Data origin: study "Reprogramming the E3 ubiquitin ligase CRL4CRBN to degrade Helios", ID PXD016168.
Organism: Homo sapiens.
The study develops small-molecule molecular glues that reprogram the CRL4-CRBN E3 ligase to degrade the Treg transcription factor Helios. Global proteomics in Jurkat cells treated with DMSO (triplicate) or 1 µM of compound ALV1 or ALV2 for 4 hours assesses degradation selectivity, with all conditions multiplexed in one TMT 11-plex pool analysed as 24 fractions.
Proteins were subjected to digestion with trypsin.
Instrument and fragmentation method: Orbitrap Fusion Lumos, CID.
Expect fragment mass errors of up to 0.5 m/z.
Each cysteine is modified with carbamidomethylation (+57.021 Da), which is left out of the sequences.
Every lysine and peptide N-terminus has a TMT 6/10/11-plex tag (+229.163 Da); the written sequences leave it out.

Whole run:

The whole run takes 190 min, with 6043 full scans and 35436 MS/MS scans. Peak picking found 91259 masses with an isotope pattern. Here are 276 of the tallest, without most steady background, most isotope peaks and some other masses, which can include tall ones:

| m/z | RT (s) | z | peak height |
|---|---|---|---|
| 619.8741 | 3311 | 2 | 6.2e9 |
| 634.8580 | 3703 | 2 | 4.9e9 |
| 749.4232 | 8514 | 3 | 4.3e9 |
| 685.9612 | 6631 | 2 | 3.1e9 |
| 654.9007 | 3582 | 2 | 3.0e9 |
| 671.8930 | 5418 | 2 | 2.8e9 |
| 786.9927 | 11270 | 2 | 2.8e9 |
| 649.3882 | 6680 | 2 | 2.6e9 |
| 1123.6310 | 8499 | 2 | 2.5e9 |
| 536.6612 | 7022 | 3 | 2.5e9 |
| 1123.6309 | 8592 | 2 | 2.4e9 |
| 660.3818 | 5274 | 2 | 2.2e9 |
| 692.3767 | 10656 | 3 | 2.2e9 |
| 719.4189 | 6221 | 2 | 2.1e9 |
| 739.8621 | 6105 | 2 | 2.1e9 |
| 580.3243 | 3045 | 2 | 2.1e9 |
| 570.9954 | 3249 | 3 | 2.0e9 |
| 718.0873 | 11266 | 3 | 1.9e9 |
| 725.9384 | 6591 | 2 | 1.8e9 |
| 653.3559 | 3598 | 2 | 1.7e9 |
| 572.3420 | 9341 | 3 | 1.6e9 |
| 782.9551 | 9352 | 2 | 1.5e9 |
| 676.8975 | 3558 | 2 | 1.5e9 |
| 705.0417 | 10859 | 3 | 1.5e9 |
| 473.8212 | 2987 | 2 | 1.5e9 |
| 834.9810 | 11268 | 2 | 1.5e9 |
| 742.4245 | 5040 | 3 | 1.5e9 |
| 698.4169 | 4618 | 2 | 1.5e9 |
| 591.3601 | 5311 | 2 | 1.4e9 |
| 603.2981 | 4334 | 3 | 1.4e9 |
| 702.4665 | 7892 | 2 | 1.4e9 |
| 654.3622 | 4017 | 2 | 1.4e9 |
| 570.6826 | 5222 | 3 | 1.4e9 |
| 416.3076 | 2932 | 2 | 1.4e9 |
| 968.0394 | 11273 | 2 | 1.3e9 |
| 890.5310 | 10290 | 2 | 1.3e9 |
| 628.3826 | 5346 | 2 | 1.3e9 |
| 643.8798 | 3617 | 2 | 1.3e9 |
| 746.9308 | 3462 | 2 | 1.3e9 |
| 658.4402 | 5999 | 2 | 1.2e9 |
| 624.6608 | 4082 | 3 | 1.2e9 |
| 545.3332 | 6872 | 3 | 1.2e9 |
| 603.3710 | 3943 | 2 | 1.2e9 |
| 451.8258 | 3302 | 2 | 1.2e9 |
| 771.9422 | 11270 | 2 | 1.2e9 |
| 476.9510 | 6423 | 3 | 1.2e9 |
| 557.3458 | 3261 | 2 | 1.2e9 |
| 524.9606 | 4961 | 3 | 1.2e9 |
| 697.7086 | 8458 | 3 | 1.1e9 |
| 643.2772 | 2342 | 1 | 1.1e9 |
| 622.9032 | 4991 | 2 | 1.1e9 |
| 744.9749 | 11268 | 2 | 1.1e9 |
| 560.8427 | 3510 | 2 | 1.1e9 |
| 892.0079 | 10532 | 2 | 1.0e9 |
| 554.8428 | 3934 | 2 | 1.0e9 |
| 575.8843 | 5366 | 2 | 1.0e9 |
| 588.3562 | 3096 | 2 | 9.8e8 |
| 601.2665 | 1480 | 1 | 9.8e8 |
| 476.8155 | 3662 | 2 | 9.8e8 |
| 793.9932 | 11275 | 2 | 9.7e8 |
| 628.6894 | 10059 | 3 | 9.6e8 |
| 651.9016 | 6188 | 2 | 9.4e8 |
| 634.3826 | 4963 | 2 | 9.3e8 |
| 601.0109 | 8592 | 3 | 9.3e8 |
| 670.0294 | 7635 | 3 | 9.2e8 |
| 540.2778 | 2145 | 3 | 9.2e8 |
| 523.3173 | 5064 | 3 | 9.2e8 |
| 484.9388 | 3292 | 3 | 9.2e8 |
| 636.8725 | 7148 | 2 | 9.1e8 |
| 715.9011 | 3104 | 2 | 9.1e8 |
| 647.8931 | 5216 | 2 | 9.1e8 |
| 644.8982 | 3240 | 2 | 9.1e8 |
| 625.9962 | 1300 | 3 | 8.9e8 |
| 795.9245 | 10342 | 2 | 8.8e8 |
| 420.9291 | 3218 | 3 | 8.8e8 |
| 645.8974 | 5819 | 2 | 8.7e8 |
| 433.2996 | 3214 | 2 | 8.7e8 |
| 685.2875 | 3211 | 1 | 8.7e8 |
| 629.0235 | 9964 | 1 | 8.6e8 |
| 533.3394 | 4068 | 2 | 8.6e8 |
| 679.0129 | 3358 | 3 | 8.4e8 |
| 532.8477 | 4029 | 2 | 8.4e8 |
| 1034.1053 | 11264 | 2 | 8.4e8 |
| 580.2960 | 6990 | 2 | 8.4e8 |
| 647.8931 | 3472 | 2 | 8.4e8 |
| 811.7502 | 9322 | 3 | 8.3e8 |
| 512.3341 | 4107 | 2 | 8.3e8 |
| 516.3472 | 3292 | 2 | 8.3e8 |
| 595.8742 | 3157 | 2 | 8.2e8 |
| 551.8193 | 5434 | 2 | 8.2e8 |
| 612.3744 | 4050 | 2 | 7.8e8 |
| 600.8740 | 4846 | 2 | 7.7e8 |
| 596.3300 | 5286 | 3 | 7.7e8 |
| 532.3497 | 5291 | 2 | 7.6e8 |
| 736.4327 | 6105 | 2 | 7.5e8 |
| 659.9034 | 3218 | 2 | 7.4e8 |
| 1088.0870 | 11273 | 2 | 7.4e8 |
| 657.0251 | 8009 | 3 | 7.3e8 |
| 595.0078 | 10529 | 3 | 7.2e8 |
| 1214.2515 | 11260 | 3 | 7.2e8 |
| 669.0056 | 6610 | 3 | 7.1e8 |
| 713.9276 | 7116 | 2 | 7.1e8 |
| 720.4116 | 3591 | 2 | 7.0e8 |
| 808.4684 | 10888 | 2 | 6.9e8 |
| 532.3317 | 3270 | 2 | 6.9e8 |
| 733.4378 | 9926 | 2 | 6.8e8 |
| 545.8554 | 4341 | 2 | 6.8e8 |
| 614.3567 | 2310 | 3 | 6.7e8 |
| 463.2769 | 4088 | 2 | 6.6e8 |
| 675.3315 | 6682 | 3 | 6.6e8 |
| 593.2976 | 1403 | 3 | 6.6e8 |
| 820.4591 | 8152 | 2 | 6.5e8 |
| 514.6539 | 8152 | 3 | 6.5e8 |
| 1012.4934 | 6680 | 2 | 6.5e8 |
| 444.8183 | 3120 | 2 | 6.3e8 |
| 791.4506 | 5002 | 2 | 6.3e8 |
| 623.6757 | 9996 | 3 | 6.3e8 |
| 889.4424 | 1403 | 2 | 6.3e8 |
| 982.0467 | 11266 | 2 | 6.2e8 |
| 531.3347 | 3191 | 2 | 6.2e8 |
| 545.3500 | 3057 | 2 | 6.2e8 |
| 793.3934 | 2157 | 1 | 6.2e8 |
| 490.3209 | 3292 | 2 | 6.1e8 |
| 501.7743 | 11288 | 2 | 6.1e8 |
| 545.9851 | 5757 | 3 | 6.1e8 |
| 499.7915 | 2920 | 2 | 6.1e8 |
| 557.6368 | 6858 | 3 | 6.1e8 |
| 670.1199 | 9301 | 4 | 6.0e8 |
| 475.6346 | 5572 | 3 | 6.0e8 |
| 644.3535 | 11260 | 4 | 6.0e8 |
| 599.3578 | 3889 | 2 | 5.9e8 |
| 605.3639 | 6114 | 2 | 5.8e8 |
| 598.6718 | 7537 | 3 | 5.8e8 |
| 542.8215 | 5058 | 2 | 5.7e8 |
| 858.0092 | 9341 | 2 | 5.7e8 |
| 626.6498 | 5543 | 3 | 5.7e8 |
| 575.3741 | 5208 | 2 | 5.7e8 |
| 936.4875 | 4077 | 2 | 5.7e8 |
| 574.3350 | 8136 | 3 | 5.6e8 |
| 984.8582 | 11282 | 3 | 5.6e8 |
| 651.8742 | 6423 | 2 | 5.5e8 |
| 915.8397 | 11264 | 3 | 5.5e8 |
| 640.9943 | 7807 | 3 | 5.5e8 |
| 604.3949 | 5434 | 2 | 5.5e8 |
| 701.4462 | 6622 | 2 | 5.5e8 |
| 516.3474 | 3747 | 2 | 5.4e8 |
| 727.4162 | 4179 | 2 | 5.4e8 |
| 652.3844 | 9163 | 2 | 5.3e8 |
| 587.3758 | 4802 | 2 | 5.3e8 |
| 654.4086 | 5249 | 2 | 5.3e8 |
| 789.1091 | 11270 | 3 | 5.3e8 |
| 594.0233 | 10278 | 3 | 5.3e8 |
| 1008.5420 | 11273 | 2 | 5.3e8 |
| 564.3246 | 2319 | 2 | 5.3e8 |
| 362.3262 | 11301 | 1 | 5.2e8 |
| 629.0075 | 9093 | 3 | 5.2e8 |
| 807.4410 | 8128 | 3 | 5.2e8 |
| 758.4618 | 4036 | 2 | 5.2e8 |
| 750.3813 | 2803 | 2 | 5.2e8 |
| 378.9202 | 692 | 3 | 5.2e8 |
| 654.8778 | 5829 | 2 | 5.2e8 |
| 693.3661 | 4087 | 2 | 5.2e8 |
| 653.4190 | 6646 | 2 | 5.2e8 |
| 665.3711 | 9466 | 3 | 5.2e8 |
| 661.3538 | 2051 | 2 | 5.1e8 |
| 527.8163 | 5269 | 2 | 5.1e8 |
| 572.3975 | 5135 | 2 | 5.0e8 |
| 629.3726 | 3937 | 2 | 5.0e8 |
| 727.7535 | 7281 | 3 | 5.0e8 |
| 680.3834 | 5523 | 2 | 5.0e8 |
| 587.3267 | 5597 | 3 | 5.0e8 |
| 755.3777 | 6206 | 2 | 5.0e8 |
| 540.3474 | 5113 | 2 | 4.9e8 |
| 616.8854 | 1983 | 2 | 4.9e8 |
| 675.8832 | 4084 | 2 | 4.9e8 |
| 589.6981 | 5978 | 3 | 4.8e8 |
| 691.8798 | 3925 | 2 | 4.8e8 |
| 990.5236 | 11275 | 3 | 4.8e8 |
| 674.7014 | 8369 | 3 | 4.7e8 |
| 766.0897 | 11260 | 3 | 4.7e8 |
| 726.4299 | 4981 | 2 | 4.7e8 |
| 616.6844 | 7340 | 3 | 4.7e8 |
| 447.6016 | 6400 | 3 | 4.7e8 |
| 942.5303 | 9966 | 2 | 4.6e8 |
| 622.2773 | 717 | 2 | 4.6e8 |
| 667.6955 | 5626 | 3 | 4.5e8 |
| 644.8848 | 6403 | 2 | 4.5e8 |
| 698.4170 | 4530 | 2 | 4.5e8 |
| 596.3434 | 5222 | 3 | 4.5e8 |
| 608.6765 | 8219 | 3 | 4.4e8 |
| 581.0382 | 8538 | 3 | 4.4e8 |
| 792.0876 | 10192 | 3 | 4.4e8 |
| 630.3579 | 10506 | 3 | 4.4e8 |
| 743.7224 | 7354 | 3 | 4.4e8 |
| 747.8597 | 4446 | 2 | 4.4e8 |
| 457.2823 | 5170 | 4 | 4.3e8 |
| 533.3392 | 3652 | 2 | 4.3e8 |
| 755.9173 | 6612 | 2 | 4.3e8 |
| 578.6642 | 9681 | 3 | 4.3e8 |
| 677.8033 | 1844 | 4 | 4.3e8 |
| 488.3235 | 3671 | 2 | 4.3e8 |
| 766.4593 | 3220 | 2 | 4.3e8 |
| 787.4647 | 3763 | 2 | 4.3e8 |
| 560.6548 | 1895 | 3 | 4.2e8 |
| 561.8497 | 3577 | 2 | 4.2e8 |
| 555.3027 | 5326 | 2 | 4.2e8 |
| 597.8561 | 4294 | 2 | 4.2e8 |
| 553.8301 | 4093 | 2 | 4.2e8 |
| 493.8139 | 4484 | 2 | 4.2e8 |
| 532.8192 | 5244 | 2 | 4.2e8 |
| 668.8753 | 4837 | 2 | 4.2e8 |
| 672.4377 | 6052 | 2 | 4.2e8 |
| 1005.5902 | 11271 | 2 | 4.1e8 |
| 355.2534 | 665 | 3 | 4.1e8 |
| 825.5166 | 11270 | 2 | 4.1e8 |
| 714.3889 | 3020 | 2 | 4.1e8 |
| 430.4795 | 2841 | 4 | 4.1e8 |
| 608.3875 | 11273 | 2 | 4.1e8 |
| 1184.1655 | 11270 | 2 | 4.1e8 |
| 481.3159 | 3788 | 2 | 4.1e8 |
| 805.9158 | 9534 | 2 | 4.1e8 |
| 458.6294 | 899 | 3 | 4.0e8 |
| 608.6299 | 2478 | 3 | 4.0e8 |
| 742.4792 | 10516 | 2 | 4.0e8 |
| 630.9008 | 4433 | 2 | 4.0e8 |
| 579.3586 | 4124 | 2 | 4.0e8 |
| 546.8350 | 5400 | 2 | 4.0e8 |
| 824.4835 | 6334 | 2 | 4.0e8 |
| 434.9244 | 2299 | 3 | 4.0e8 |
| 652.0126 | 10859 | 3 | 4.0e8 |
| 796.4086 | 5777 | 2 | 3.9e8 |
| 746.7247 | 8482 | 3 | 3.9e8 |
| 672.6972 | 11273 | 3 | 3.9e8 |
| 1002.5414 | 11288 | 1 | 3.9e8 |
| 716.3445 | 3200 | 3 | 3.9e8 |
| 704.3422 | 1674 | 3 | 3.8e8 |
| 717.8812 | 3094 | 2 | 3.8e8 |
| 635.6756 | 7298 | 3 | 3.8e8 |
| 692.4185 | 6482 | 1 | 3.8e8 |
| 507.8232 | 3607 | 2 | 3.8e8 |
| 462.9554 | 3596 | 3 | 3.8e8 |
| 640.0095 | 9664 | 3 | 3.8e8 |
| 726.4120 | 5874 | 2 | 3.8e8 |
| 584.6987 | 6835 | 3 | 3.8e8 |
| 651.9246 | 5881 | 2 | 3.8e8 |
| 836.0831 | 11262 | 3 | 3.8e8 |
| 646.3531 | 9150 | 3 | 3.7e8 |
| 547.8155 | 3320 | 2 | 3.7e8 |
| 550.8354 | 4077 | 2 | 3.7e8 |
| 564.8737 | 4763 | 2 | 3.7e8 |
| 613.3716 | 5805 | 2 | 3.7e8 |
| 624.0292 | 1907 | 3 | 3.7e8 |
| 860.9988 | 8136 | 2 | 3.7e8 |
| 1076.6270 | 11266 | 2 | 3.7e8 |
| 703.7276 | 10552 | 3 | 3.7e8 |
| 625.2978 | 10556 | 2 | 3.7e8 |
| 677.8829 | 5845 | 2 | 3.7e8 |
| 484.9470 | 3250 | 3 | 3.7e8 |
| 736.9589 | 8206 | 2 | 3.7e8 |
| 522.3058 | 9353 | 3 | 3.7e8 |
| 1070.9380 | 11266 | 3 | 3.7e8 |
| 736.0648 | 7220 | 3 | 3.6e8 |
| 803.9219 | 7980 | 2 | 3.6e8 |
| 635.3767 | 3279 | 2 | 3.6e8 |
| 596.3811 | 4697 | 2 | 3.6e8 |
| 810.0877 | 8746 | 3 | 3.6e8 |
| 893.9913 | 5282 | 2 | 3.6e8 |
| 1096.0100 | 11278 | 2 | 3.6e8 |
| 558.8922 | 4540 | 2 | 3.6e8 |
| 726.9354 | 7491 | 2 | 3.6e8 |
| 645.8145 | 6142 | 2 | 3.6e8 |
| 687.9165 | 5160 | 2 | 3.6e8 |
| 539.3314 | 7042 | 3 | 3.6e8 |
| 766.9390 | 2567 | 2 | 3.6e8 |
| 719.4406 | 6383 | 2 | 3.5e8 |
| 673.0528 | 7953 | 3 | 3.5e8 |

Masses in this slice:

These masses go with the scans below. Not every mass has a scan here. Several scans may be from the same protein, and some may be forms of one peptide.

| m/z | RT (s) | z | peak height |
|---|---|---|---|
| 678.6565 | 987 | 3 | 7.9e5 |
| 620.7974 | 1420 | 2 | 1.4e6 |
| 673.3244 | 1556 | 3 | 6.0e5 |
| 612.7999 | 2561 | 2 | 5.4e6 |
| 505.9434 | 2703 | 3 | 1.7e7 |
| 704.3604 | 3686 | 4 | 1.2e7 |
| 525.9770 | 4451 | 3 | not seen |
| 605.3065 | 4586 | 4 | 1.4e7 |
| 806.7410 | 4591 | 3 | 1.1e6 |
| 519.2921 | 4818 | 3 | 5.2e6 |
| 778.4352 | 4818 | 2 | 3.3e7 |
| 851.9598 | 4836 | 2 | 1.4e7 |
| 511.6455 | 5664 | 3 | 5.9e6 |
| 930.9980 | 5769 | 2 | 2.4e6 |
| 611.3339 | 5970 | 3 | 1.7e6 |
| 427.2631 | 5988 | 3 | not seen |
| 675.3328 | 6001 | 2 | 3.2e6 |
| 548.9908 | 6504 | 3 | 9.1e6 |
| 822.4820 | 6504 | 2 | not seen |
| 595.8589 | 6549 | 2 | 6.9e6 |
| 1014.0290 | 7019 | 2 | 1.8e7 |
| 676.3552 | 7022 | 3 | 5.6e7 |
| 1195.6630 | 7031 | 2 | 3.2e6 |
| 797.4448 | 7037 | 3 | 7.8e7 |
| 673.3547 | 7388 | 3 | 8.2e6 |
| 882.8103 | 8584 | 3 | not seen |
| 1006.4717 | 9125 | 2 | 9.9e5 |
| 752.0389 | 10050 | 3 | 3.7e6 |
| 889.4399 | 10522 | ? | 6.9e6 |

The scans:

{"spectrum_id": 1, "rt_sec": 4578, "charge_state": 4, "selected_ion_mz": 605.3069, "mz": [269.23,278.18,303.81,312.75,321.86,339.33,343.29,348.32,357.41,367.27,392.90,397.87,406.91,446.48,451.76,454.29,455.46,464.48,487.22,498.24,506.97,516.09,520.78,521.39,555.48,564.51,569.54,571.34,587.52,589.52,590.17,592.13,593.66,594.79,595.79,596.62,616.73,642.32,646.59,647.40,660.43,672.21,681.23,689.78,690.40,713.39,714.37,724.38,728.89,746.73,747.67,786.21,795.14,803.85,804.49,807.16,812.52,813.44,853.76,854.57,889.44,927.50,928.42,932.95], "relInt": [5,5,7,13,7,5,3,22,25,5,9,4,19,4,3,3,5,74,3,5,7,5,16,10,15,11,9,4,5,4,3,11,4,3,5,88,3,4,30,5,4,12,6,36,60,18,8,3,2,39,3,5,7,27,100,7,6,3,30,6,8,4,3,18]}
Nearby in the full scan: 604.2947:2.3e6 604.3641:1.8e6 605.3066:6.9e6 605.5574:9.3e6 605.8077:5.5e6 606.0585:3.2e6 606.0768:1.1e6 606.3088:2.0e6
Fragment assignments: 571.34 [y5]; 595.79 [y10++]; 646.59 [y11++]; 689.78 [y12++]; 746.73 [y13++]; 853.76 [y15++]; 569.54 [y15+++]; 932.95 [y17++]; 367.27 [b1]; 454.29 [b2]; 642.32 [b4]; 713.39 [b5]; 357.41 [b5++]; 927.50 [b7]; 464.48 [b7++]; 520.78 [b8++]; 564.51 [b9++]; 339.33 [a1]; 406.91 [b6++ or y7++]; 555.48 [b3 or b9-H2O++]; 803.85 [y14++ or b13++]; 714.37 [b5 13C]; 928.42 [b7 13C]
Candidate peptides:
1) HSTSAVDLSTCFAQISHTAR [high]

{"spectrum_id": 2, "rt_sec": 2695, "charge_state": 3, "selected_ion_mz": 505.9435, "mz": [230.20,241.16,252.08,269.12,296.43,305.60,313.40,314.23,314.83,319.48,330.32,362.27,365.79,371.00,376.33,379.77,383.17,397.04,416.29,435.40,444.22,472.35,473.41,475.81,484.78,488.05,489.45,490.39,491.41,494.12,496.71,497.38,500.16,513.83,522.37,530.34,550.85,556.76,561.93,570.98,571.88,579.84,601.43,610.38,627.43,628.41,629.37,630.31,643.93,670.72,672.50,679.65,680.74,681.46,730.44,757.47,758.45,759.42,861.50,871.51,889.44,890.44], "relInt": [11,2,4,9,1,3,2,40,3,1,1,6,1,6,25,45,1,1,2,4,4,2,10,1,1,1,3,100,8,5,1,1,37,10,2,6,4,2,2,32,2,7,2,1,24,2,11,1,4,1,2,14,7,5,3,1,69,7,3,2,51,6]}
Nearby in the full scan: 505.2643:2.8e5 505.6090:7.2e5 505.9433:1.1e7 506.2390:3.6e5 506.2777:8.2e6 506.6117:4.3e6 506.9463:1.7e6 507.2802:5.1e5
Fragment assignments: 376.33 [y1]; 490.39 [y2]; 627.43 [y3]; 314.23 [y3++]; 444.22 [y5++]; 550.85 [y8++]; 473.41 [b2]; 530.34 [b3]; 629.37 [b4]; 889.44 [b6]; 570.98 [b8++]; 435.40 [y5-H2O++]; 379.77 [y4++ or b5++]; 758.45 [y4 or b5]; 500.16 [precursor-H2O+++]; 491.41 [y2 13C]; 628.41 [y3 13C]; 630.31 [b4 13C]; 890.44 [b6 13C]
Candidate peptides:
1) WGGVEMHNK [high]

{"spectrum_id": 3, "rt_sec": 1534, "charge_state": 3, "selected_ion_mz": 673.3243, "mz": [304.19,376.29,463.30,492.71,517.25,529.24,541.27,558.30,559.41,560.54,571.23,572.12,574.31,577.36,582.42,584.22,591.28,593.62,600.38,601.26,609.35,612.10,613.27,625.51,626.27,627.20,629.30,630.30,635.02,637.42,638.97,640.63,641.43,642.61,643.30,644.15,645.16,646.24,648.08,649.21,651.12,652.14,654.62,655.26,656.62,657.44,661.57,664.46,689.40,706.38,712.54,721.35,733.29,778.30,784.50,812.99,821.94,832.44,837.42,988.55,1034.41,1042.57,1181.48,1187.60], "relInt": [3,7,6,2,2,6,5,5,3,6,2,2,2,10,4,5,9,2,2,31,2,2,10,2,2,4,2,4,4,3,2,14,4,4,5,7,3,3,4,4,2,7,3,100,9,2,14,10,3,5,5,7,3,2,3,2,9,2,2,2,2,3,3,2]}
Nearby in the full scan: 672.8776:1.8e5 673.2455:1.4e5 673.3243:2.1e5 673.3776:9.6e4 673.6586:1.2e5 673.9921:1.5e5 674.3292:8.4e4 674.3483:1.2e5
Fragment assignments: 376.29 [y1]; 463.30 [y2]; 577.36 [y3]; 706.38 [y4]; 837.42 [y5]; 574.31 [b4]; 832.44 [b7]; 1034.41 [b9]; 1181.48 [b10]; 591.28 [b10++]; 656.62 [b11++]; 721.35 [b12++]; 821.94 [b14++]; 689.40 [y4-NH3]; 613.27 [b5-H2O]
Candidate peptides:
1) ISGSGSNSDM(ox)MENSK [fairly high]

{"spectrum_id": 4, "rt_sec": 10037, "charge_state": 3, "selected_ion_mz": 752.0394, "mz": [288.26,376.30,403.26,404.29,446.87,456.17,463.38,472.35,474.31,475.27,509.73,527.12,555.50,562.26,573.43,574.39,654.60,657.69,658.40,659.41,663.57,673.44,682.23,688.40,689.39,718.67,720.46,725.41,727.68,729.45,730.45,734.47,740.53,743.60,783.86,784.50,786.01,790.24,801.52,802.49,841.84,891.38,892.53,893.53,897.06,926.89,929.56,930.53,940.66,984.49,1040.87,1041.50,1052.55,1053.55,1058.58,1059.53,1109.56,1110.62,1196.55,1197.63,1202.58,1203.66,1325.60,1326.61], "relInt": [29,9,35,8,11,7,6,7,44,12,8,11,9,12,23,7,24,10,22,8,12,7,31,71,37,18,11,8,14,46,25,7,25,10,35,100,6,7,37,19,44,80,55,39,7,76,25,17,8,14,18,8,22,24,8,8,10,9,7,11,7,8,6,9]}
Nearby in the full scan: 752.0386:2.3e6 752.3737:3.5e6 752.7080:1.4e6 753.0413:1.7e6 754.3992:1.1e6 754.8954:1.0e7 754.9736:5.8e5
Fragment assignments: 288.26 [y2]; 403.26 [y3]; 474.31 [y4]; 688.40 [y6]; 801.52 [y7]; 929.56 [y8]; 1058.58 [y9]; 1202.58 [y11]; 682.23 [y12++]; 472.35 [b2]; 658.40 [b3]; 729.45 [b4]; 446.87 [b5++]; 1052.55 [b6]; 1109.56 [b7]; 1196.55 [b8]; 1325.60 [b9]; 663.57 [b9++]; 727.68 [b10++]; 783.86 [b11++]; 841.84 [b12++]; 891.38 [b13++]; 926.89 [b14++]; 1040.87 [b16++]; 1041.50 [y9-NH3]; 654.60 [b9-H2O++]; 555.50 [b7++ or y5-H2O]; 573.43 [y5 or y10++]; 404.29 [y3 13C]; 475.27 [y4 13C]; 659.41 [b3 13C]; 689.39 [y6 13C]; 730.45 [b4 13C]; 802.49 [y7 13C]; 930.53 [y8 13C]
Candidate peptides:
1) ELWAYCGSEQLDVADLR [high]

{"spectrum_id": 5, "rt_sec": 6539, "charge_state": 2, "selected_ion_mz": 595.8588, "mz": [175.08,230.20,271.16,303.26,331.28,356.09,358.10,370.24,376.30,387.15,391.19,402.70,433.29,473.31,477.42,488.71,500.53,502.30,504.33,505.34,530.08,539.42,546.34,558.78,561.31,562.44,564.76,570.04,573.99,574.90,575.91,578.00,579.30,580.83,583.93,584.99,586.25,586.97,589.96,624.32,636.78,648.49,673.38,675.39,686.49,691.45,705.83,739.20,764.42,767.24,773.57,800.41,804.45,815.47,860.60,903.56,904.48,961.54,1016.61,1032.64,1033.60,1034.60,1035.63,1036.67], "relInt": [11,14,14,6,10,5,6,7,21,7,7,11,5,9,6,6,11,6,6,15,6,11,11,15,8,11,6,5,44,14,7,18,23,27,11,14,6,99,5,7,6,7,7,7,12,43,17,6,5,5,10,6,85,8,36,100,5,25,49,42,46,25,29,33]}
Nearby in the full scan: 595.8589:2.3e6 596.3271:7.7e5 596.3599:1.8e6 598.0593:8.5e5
Fragment assignments: 175.08 [y1]; 500.53 [y4]; 686.49 [y5]; 773.57 [y6]; 860.60 [y7]; 331.28 [b1]; 505.34 [b3]; 691.45 [b4]; 804.45 [b5]; 903.56 [b6]; 1016.61 [b7]; 271.16 [y2-NH3]; 370.24 [y3-NH3]; 673.38 [b4-H2O]; 303.26 [a1]; 477.42 [a3]; 586.97 [precursor-H2O++]; 904.48 [b6 13C]
Candidate peptides:
1) TSSWLVLR [high]

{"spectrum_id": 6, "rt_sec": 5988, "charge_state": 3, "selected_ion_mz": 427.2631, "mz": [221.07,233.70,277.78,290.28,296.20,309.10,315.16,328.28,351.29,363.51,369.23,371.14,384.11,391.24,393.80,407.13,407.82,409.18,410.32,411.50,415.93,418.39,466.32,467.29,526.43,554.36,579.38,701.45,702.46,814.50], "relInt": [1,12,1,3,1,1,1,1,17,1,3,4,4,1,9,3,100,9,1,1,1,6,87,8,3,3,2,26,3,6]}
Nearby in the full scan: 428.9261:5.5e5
Fragment assignments: 369.23 [y3]; 466.32 [y4]; 233.70 [y4++]; 579.38 [y5]; 290.28 [y5++]; 554.36 [b3]; 701.45 [b4]; 814.50 [b5]; 407.82 [b5++]; 526.43 [a3]; 351.29 [b4++ or y3-H2O]; 467.29 [y4 13C]; 702.46 [b4 13C]
Candidate peptides:
1) VPQFIPPPR [high]

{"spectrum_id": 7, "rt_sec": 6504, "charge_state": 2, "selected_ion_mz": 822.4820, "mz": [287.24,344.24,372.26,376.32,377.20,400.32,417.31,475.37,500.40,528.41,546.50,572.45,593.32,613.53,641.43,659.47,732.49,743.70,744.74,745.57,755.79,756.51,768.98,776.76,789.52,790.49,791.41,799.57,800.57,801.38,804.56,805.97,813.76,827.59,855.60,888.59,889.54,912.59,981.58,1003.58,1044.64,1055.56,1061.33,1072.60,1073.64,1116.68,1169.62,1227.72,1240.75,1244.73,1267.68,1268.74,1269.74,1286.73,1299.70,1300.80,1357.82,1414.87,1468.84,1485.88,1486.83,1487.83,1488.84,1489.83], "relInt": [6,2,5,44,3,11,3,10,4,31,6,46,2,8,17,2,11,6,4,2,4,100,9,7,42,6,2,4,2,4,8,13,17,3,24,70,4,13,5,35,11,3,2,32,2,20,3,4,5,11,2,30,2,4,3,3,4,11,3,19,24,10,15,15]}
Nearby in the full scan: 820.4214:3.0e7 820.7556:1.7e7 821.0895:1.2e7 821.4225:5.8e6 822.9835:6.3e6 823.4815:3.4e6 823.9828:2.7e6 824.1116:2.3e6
Fragment assignments: 376.32 [y1]; 475.37 [y2]; 572.45 [y3]; 732.49 [y4]; 789.52 [y5]; 888.59 [y6]; 1003.58 [y7]; 1116.68 [y8]; 1244.73 [y9]; 1357.82 [y10]; 287.24 [b1]; 400.32 [b2]; 528.41 [b3]; 641.43 [b4]; 756.51 [b5]; 855.60 [b6]; 912.59 [b7]; 1072.60 [b8]; 1169.62 [b9]; 1268.74 [b10]; 1227.72 [y9-NH3]; 1055.56 [b8-NH3]; 372.26 [a2]; 500.40 [a3]; 613.53 [a4]; 827.59 [a6]; 1044.64 [a8]; 1240.75 [a10]; 813.76 [precursor-H2O++]; 377.20 [y1 13C]; 790.49 [y5 13C]; 889.54 [y6 13C]; 1073.64 [b8 13C]; 1269.74 [b10 13C]
Candidate peptides:
1) GLQIDVGCPVK [high]

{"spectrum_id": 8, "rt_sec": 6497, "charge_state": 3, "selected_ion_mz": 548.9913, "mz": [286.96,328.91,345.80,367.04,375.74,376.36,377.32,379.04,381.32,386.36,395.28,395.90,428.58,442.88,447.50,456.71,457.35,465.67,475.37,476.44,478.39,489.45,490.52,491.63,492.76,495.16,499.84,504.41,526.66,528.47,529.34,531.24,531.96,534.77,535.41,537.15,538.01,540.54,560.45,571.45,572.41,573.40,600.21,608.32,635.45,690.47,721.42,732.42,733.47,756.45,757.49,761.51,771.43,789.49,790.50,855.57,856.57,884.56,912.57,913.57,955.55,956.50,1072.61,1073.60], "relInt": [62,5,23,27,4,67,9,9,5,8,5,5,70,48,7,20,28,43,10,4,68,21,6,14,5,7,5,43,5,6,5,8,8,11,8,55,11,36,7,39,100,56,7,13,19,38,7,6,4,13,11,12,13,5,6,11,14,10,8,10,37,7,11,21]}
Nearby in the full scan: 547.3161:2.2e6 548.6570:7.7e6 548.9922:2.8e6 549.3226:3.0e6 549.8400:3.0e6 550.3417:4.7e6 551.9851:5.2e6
Fragment assignments: 376.36 [y1]; 475.37 [y2]; 572.41 [y3]; 732.42 [y4]; 367.04 [y4++]; 789.49 [y5]; 395.28 [y5++]; 756.45 [b5]; 379.04 [b5++]; 855.57 [b6]; 428.58 [b6++]; 912.57 [b7]; 456.71 [b7++]; 1072.61 [b8]; 537.15 [b8++]; 286.96 [y3++ or b1]; 377.32 [y1 13C]
Candidate peptides:
1) GLQIDVGCPVK selected as M+1 [high]

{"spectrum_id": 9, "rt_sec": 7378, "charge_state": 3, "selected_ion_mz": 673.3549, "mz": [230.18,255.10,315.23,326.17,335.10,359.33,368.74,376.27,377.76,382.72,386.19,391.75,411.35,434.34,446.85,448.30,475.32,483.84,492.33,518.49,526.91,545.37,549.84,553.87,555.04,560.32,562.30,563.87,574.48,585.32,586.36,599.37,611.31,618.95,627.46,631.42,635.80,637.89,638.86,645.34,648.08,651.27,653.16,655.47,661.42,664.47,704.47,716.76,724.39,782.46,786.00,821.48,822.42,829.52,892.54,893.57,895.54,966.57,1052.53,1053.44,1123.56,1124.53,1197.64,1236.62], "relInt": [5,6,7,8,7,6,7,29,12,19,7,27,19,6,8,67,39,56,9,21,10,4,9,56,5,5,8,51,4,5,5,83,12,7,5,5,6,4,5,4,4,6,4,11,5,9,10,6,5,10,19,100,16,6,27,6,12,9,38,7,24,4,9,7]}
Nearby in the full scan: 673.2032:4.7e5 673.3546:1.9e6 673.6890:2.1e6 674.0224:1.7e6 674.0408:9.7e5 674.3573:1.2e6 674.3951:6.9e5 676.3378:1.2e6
Fragment assignments: 448.30 [y3]; 611.31 [y4]; 724.39 [y5]; 821.48 [y6]; 411.35 [y6++]; 892.54 [y7]; 446.85 [y7++]; 1052.53 [y8]; 526.91 [y8++]; 1123.56 [y9]; 562.30 [y9++]; 1236.62 [y10]; 618.95 [y10++]; 782.46 [b6]; 391.75 [b6++]; 895.54 [b7]; 966.57 [b8]; 483.84 [b8++]; 563.87 [b9++]; 1197.64 [b10]; 599.37 [b10++]; 648.08 [b11++]; 704.47 [b12++]; 786.00 [b13++]; 829.52 [b14++]; 651.27 [b5-H2O]; 638.86 [b11-H2O++]; 822.42 [y6 13C]; 893.57 [y7 13C]; 1053.44 [y8 13C]; 1124.53 [y9 13C]
Candidate peptides:
1) AHGSSILACAPLYSWR [high]

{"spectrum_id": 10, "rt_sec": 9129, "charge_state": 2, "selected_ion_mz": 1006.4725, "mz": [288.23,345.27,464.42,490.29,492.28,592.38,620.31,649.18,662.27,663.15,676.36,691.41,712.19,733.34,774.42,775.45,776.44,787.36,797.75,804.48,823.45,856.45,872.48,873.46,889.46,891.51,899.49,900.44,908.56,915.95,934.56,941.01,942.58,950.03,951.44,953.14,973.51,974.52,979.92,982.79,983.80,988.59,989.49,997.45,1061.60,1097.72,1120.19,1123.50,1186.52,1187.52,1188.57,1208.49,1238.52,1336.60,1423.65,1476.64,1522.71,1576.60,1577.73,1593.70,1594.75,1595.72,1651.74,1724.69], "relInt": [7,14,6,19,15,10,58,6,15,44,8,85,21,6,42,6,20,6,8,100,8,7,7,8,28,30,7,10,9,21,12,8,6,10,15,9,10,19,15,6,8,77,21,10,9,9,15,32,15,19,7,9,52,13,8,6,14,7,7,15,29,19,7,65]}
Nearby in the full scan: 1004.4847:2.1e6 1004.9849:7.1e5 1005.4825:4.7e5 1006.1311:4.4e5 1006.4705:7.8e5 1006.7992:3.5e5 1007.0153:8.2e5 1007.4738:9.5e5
Fragment assignments: 288.23 [y2]; 774.42 [y7]; 889.46 [y8]; 1061.60 [y10]; 1208.49 [y11]; 1336.60 [y13]; 1522.71 [y14]; 1651.74 [y15]; 490.29 [b2]; 676.36 [b3]; 733.34 [b4]; 804.48 [b5]; 951.44 [b6]; 1123.50 [b8]; 1238.52 [b9]; 1724.69 [b14]; 872.48 [y8-NH3]; 787.36 [b5-NH3]; 776.44 [a5]; 997.45 [precursor-H2O++]; 775.45 [y7 13C]
Candidate peptides:
1) MEWGAFGDDGSLNDIR [high]

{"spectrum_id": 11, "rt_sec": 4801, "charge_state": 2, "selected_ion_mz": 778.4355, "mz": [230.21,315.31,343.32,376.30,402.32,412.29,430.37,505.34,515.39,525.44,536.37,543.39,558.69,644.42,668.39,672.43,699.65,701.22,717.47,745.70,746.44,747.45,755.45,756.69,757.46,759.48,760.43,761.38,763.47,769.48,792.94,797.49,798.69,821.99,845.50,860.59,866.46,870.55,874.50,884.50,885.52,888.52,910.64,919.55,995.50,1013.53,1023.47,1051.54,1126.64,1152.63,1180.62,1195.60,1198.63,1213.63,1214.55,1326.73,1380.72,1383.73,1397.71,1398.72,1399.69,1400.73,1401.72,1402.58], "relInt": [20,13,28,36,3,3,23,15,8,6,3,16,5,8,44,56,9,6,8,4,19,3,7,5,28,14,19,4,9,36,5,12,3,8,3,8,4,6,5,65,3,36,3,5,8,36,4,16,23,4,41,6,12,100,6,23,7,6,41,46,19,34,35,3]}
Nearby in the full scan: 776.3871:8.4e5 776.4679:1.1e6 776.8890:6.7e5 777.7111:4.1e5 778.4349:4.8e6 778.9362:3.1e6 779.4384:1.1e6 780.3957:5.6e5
Fragment assignments: 376.30 [y1]; 505.34 [y2]; 668.39 [y3]; 797.49 [y4]; 884.50 [y5]; 1013.53 [y6]; 1126.64 [y7]; 1213.63 [y8]; 343.32 [b1]; 430.37 [b2]; 543.39 [b3]; 672.43 [b4]; 759.48 [b5]; 888.52 [b6]; 1051.54 [b7]; 1180.62 [b8]; 866.46 [y5-H2O]; 995.50 [y6-H2O]; 1195.60 [y8-H2O]; 412.29 [b2-H2O]; 525.44 [b3-H2O]; 870.55 [b6-H2O]; 315.31 [a1]; 402.32 [a2]; 515.39 [a3]; 644.42 [a4]; 860.59 [a6]; 1152.63 [a8]; 769.48 [precursor-H2O++]; 798.69 [y4 13C]; 885.52 [y5 13C]; 1214.55 [y8 13C]
Candidate peptides:
1) ISLESEYEK [high]

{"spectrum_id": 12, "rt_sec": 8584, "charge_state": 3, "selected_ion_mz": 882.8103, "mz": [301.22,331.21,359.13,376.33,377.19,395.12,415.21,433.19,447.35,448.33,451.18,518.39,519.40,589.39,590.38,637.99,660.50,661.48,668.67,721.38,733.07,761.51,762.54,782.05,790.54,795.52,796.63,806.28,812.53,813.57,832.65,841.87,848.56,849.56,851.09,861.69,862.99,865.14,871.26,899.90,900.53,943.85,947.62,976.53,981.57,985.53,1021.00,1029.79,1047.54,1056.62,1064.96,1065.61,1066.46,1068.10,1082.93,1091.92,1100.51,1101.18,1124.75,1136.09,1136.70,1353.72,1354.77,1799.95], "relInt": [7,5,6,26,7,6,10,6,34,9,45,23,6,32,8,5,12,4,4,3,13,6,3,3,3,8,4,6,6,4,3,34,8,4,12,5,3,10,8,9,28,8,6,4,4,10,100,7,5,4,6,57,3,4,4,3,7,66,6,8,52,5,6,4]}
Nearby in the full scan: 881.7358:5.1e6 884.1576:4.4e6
Fragment assignments: 376.33 [y1]; 447.35 [y2]; 518.39 [y3]; 589.39 [y4]; 660.50 [y5]; 761.51 [y6]; 848.56 [y7]; 947.62 [y8]; 301.22 [b1]; 795.52 [b7]; 981.57 [b8]; 1353.72 [b12]; 899.90 [b17++]; 943.85 [b18++]; 1029.79 [b20++]; 1100.51 [b22++]; 1136.09 [b23++]; 377.19 [y1 13C]; 448.33 [y2 13C]; 519.40 [y3 13C]; 590.38 [y4 13C]; 661.48 [y5 13C]; 762.54 [y6 13C]; 796.63 [b7 13C]; 849.56 [y7 13C]
Candidate peptides:
1) APSGPGVWGDSISSTAVSTAAAAK [high]

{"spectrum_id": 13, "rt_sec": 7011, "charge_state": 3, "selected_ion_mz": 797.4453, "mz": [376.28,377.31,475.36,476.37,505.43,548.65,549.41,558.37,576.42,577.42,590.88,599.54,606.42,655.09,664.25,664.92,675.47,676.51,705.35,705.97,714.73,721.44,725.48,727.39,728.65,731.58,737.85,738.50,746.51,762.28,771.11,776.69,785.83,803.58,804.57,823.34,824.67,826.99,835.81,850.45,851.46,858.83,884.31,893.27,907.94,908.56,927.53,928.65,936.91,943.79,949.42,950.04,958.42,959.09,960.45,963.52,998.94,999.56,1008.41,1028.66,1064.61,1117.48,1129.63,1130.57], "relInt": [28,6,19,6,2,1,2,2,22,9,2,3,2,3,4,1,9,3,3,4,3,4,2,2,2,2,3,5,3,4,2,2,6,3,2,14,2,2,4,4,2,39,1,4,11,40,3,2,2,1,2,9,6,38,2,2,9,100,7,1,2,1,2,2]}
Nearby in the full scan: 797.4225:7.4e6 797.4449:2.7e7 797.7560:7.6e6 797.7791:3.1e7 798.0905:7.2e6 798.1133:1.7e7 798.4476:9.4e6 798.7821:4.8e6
Fragment assignments: 376.28 [y1]; 475.36 [y2]; 576.42 [y3]; 675.47 [y4]; 746.51 [y5]; 803.58 [y6]; 960.45 [y16++]; 599.54 [b3]; 927.53 [b6]; 1129.63 [b8]; 737.85 [b11++]; 858.83 [b14++]; 907.94 [b15++]; 998.94 [b17-H2O++]; 823.34 [b13++ or y14-H2O++]; 377.31 [y1 13C]; 476.37 [y2 13C]; 577.42 [y3 13C]; 676.51 [y4 13C]; 928.65 [b6 13C]; 1130.57 [b8 13C]
Candidate peptides:
1) IQQQAETTSEELGAVTVK [high]

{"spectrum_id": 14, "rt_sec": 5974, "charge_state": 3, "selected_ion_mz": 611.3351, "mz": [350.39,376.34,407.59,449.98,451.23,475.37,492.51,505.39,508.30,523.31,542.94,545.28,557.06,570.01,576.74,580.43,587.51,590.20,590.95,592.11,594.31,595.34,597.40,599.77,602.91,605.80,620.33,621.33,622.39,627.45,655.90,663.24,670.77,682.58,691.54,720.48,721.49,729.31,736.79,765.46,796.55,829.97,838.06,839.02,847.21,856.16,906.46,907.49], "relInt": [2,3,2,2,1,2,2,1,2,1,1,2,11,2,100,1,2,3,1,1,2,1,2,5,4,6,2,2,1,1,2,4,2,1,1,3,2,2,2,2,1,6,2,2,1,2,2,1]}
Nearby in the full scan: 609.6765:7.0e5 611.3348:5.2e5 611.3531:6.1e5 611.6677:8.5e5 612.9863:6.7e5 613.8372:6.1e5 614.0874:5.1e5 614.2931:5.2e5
Fragment assignments: 621.33 [y5]; 720.48 [y6]; 557.06 [b8++]; 663.24 [b10++]; 597.40 [b9-H2O++]; 622.39 [y5 13C]
Candidate peptides:
1) RPSENLGQ(deam)VLFGER [medium]
2) RPSEN(deam)LGQVLFGER [very low]

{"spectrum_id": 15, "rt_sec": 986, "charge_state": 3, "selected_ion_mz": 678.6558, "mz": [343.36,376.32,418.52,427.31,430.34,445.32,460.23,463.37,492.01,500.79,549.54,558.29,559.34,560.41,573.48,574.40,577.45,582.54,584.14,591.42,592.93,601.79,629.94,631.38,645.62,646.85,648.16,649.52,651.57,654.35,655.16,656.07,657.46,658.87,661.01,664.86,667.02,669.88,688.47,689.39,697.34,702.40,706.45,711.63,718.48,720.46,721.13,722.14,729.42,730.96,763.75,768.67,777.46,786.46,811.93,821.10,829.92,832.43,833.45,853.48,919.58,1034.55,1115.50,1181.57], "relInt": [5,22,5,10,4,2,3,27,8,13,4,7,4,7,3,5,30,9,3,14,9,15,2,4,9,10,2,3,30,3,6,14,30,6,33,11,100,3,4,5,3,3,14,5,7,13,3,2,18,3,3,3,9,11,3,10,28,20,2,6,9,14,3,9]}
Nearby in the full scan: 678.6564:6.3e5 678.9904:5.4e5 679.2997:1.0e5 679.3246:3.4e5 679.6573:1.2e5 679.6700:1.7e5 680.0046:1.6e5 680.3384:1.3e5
Against scan 3, this peptide measures about 15.99 Da heavier. The peaks in common include scan 3's b7, b9, b10, b10++, y1, y2, y3 and y4. Moved by the same mass, divided by the ion's charge: scan 3's b11++ to 664.86, b12++ to 729.42, b14++ to 829.92, y5 to 853.48.
Fragment assignments: 376.32 [y1]; 463.37 [y2]; 577.45 [y3]; 706.45 [y4]; 853.48 [y5]; 427.31 [y5++]; 500.79 [y6++]; 1115.50 [y7]; 558.29 [y7++]; 601.79 [y8++]; 658.87 [y9++]; 702.40 [y10++]; 730.96 [y11++]; 343.36 [b1]; 430.34 [b2]; 574.40 [b4]; 631.38 [b5]; 718.48 [b6]; 832.43 [b7]; 919.58 [b8]; 1034.55 [b9]; 1181.57 [b10]; 591.42 [b10++]; 664.86 [b11++]; 729.42 [b12++]; 786.46 [b13++]; 829.92 [b14++]; 445.32 [y2-H2O]; 560.41 [y3-NH3]; 688.47 [y4-H2O]; 689.39 [y4-NH3]; 592.93 [y8-H2O++]; 582.54 [b10-H2O++]; 656.07 [b11-H2O++]; 720.46 [b12-H2O++]; 777.46 [b13-H2O++]; 821.10 [b14-H2O++]; 833.45 [b7 13C]
Candidate peptides:
1) ISGSGSNSDM(ox)M(ox)ENSK [high]

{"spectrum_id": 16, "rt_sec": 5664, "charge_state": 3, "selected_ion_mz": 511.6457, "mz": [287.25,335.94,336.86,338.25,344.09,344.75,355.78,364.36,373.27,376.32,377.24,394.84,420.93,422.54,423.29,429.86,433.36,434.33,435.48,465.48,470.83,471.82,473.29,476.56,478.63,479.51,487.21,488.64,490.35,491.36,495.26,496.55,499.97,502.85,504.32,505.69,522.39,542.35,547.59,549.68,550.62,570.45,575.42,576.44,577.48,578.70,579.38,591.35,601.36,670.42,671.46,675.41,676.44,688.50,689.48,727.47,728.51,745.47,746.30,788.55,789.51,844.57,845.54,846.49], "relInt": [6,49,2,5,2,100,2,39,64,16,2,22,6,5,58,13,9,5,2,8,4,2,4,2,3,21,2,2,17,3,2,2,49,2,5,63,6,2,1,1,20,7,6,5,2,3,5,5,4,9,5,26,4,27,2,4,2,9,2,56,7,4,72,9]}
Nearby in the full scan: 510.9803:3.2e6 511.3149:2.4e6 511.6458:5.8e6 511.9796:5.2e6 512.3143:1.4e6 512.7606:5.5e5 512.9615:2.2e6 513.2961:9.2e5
Fragment assignments: 376.32 [y1]; 490.35 [y2]; 591.35 [y3]; 688.50 [y4]; 344.75 [y4++]; 745.47 [y5]; 373.27 [y5++]; 429.86 [y6++]; 465.48 [y7++]; 675.41 [b5]; 338.25 [b5++]; 788.55 [b6]; 394.84 [b6++]; 845.54 [b7]; 423.29 [b7++]; 522.39 [b9++]; 473.29 [y2-NH3]; 670.42 [y4-H2O]; 727.47 [y5-H2O]; 505.69 [precursor-H2O+++]; 491.36 [y2 13C]; 676.44 [b5 13C]; 689.48 [y4 13C]; 728.51 [y5-H2O 13C]; 746.30 [y5 13C]; 789.51 [b6 13C]; 846.49 [b7 13C]
Candidate peptides:
1) FVAGALGPTNK [high]

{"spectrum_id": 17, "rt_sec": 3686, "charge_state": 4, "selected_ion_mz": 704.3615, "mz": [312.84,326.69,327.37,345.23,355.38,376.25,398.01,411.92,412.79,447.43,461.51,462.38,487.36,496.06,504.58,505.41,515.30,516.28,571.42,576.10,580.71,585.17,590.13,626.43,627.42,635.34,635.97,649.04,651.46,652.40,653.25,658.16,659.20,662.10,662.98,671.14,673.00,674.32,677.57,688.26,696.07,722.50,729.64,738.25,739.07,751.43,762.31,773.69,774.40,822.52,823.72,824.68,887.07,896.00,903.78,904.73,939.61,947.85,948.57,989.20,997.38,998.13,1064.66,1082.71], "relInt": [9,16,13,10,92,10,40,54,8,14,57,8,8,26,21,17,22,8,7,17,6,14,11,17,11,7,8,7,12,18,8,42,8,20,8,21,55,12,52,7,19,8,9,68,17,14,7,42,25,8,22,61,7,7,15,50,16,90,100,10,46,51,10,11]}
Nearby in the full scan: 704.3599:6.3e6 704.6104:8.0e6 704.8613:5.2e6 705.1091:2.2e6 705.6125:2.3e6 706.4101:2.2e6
Fragment assignments: 376.25 [y1]; 651.46 [y3]; 658.16 [y9++]; 738.25 [y10++]; 773.69 [y11++]; 947.85 [y14++]; 997.38 [y15++]; 345.23 [b1]; 515.30 [b3]; 652.40 [b4]; 355.38 [b5++]; 822.52 [b6]; 411.92 [b6++]; 461.51 [b7++]; 585.17 [b9++]; 671.14 [b11++]; 662.10 [b11-H2O++]; 326.69 [b4++ or y3++]; 487.36 [a3 or y2-NH3]; 516.28 [b3 13C]; 653.25 [b4 13C]
Candidate peptides:
1) DGLHGIVSCTACGQQVNHFQK [high]

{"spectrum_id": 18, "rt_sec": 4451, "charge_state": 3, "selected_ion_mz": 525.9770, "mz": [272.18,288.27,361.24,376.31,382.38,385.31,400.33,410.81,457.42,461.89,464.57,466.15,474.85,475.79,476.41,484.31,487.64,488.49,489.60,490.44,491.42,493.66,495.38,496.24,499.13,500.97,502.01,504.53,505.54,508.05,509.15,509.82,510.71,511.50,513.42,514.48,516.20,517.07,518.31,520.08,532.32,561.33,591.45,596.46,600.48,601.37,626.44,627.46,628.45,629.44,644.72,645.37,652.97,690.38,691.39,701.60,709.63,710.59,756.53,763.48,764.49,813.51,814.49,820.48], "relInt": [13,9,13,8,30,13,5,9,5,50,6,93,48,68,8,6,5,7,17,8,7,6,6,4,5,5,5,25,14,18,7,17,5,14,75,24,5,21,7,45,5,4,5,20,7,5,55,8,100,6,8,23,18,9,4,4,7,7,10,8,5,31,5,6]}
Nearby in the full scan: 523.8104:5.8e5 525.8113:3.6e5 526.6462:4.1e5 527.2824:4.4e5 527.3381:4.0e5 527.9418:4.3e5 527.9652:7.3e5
Fragment assignments: 272.18 [y2]; 385.31 [y3]; 626.44 [y5]; 763.48 [y6]; 820.48 [y7]; 410.81 [y7++]; 474.85 [y8++]; 645.37 [y11++]; 400.33 [b2]; 628.45 [b4]; 756.53 [b5]; 813.51 [b6]; 475.79 [b7++]; 596.46 [b9++]; 652.97 [b10++]; 701.60 [b11++]; 382.38 [y6++ or b2-H2O]; 513.42 [b3 or y4]; 520.08 [precursor-H2O+++]; 627.46 [y5 13C]; 629.44 [b4 13C]; 764.49 [y6 13C]; 814.49 [b6 13C]
Candidate peptides:
1) GIIDQGHIQLPR [high]

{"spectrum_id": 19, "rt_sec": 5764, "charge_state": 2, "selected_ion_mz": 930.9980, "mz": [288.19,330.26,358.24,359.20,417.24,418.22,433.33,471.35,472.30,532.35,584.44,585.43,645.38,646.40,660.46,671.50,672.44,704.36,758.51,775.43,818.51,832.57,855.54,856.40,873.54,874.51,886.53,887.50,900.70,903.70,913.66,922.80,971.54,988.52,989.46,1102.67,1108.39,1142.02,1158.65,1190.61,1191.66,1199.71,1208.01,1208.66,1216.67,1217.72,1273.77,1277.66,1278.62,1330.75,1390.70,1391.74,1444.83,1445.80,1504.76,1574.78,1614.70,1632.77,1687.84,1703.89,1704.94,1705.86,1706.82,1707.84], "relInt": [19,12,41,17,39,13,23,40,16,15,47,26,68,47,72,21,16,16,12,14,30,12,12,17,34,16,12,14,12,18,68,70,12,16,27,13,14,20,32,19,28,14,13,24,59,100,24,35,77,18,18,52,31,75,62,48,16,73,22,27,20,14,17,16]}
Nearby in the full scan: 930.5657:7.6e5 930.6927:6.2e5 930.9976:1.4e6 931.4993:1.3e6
Fragment assignments: 288.19 [y2]; 417.24 [y3]; 532.35 [y4]; 645.38 [y5]; 1190.61 [y10]; 1277.66 [y11]; 1390.70 [y12]; 358.24 [b1]; 471.35 [b2]; 584.44 [b3]; 671.50 [b4]; 758.51 [b5]; 886.53 [b6]; 1216.67 [b9]; 1444.83 [b11]; 1199.71 [b9-NH3]; 330.26 [a1]; 418.22 [y3 13C]; 472.30 [b2 13C]
Candidate peptides:
1) QLLSSQNTDLDELR [high]

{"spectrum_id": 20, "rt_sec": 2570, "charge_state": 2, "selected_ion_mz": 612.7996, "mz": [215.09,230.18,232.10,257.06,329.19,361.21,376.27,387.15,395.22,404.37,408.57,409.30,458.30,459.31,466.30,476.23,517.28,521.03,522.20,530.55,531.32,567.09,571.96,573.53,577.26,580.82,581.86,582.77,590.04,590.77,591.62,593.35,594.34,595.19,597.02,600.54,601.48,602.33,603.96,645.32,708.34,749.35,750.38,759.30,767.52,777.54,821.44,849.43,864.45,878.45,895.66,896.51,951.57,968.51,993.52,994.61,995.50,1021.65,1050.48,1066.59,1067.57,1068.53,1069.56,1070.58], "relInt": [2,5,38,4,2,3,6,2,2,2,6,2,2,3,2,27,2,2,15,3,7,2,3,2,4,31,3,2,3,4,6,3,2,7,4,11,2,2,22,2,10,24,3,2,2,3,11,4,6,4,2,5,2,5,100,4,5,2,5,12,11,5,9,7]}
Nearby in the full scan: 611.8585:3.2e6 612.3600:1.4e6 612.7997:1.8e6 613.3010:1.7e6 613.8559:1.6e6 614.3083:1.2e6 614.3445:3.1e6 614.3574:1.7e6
Fragment assignments: 232.10 [y2]; 517.28 [y5]; 749.35 [y7]; 864.45 [y8]; 361.21 [b1]; 476.23 [b2]; 577.26 [b3]; 708.34 [b4]; 821.44 [b5]; 878.45 [b6]; 993.52 [b7]; 1050.48 [b8]; 215.09 [y2-NH3]; 329.19 [y3-H2O]; 387.15 [y4-NH3]; 458.30 [b2-H2O]; 603.96 [precursor-H2O++]; 750.38 [y7 13C]; 994.61 [b7 13C]
Candidate peptides:
1) MDTMIGDGR [high]

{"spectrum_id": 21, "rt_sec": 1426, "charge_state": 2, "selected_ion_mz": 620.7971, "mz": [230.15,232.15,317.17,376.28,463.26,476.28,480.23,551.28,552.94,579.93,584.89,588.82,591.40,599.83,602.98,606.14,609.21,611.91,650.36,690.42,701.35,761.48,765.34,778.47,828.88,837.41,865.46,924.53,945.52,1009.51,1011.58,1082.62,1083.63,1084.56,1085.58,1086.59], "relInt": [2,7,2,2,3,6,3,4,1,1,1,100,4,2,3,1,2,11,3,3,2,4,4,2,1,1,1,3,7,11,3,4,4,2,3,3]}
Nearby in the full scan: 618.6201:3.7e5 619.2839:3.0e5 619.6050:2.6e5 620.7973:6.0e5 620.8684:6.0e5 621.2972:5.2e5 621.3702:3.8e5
Compared with scan 20, the neutral mass is about 15.99 Da heavier. Recurring here: scan 20's b2 and y2. Shifted by that mass: scan 20's b5 to 837.41, b7 to 1009.51, y7 to 765.34.
Fragment assignments: 232.15 [y2]; 765.34 [y7]; 476.28 [b2]; 837.41 [b5]; 1009.51 [b7]; 611.91 [precursor-H2O++]
Candidate peptides:
1) MDTM(ox)IGDGR [fairly high]

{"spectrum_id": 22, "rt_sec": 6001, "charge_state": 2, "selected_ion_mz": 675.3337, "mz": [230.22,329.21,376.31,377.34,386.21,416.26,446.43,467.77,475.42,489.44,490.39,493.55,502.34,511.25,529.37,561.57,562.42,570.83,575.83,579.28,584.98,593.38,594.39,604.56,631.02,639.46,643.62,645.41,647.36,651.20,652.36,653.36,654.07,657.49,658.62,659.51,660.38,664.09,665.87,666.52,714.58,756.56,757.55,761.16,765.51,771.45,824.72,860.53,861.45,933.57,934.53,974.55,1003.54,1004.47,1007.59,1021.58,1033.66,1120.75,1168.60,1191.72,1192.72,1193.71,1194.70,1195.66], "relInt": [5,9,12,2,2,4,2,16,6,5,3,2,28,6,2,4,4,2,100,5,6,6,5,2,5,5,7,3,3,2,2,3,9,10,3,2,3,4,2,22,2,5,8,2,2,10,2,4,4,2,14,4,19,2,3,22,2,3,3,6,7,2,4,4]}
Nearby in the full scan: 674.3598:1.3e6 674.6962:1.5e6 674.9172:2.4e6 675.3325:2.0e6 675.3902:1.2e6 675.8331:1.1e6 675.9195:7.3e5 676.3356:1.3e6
Fragment assignments: 329.21 [y2]; 416.26 [y3]; 579.28 [y4]; 529.37 [b3]; 771.45 [b5]; 934.53 [b6]; 1021.58 [b7]; 1168.60 [b8]; 1003.54 [b7-H2O]; 666.52 [precursor-H2O++]
Candidate peptides:
1) AVENQYSFY [high]

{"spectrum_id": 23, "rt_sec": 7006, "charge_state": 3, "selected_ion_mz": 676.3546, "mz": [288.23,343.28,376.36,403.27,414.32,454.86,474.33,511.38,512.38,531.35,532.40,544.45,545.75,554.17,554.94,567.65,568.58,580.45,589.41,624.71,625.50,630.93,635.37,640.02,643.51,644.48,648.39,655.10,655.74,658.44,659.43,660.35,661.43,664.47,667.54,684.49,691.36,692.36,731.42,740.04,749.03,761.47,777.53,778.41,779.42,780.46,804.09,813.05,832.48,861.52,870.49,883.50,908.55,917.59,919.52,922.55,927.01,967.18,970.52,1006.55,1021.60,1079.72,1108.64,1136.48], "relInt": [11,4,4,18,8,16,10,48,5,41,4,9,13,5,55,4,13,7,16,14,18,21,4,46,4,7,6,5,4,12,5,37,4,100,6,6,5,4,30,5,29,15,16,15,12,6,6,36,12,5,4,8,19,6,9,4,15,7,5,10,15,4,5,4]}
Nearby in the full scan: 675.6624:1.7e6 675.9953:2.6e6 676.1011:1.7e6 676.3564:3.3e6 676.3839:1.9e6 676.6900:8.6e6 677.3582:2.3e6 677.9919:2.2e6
Fragment assignments: 288.23 [y2]; 403.27 [y3]; 474.33 [y4]; 531.35 [y5]; 660.35 [y6]; 731.42 [y7]; 832.48 [y8]; 919.52 [y9]; 1006.55 [y10]; 648.39 [b4]; 761.47 [b5]; 908.55 [b6]; 454.86 [b6++]; 1021.60 [b7]; 511.38 [b7++]; 1108.64 [b8]; 554.94 [b8++]; 684.49 [b11++]; 749.03 [b12++]; 777.53 [b13++]; 813.05 [b14++]; 870.49 [b15++]; 927.01 [b16++]; 414.32 [b2-H2O]; 545.75 [b8-H2O++]; 589.41 [b9-H2O++]; 640.02 [b10-H2O++]; 740.04 [b12-H2O++]; 804.09 [b14-H2O++]; 861.52 [b15-H2O++]; 532.40 [y5 13C]; 661.43 [y6 13C]
Candidate peptides:
1) TTSEIFLSSTAEGADLR [high]

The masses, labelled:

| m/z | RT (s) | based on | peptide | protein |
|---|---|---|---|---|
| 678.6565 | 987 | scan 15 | ISGSGSNSDM(ox)M(ox)ENSK | ATRX |
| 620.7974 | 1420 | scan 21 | MDTM(ox)IGDGR | TNRC6C |
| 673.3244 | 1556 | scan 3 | ISGSGSNSDM(ox)MENSK | ATRX |
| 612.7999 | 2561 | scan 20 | MDTMIGDGR | TNRC6C |
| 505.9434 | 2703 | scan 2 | WGGVEMHNK | HK2 |
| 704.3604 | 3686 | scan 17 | DGLHGIVSCTACGQQVNHFQK | ATRX |
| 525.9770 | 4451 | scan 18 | GIIDQGHIQLPR | TNRC6C |
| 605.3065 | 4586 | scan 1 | HSTSAVDLSTCFAQISHTAR | UNC13D |
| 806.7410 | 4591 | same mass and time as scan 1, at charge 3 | HSTSAVDLSTCFAQISHTAR | UNC13D |
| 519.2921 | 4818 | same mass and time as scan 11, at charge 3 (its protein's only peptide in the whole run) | ISLESEYEK | COX16 (rests on one peptide) |
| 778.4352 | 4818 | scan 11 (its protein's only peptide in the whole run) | ISLESEYEK | COX16 (rests on one peptide) |
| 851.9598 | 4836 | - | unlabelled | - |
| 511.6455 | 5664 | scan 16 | FVAGALGPTNK | MTR |
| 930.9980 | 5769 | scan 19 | QLLSSQNTDLDELR | TBC1D22B |
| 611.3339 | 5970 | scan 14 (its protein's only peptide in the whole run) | RPSENLGQ(deam)VLFGER (site uncertain) | TM9SF2 (rests on one peptide) |
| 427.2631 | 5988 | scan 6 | VPQFIPPPR | PHF21A |
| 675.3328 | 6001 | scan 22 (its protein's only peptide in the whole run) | AVENQYSFY | SH2B2 (rests on one peptide) |
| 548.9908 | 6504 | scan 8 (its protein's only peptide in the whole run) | GLQIDVGCPVK selected as M+1 | CYLD (rests on one peptide) |
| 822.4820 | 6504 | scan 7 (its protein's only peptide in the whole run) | GLQIDVGCPVK | CYLD (rests on one peptide) |
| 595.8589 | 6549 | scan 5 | TSSWLVLR | TNRC6C |
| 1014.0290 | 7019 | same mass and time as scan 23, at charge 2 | TTSEIFLSSTAEGADLR | ANKHD1 |
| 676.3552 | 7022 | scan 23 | TTSEIFLSSTAEGADLR | ANKHD1 |
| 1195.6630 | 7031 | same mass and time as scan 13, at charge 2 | IQQQAETTSEELGAVTVK | UNC13D |
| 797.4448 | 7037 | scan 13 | IQQQAETTSEELGAVTVK | UNC13D |
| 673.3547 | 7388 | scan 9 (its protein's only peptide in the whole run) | AHGSSILACAPLYSWR | ITGA5 (rests on one peptide) |
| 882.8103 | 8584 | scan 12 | APSGPGVWGDSISSTAVSTAAAAK | TNRC6C |
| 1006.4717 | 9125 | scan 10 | MEWGAFGDDGSLNDIR | HK2 |
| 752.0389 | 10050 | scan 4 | ELWAYCGSEQLDVADLR | MTR |
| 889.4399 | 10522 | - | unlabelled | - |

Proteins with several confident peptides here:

- Scans 1 and 13: 2 peptides of Protein unc-13 homolog D (UNC13D, Q70J99). These scans cover residues 626-645 and 900-917 of its 1090 residues.
- Scans 2 and 10: 2 peptides of Hexokinase-2 (HK2, P52789). These scans cover residues 259-274 and 550-558 of its 917 residues.
- Scans 3, 15 and 17: 2 peptides of Transcriptional regulator ATRX (ATRX, P46100). These scans cover residues 47-61 and 163-183 of its 2492 residues.
- Scans 4 and 16: 2 peptides of Methionine synthase (MTR, Q99707). These scans cover residues 141-151 and 1148-1164 of its 1265 residues.
- Scans 5, 12, 18, 20 and 21: 4 peptides of Trinucleotide repeat-containing gene 6C protein (TNRC6C, Q9HCJ0). These scans cover residues 284-292, 635-646, 740-763 and 1758-1765 of its 1936 residues.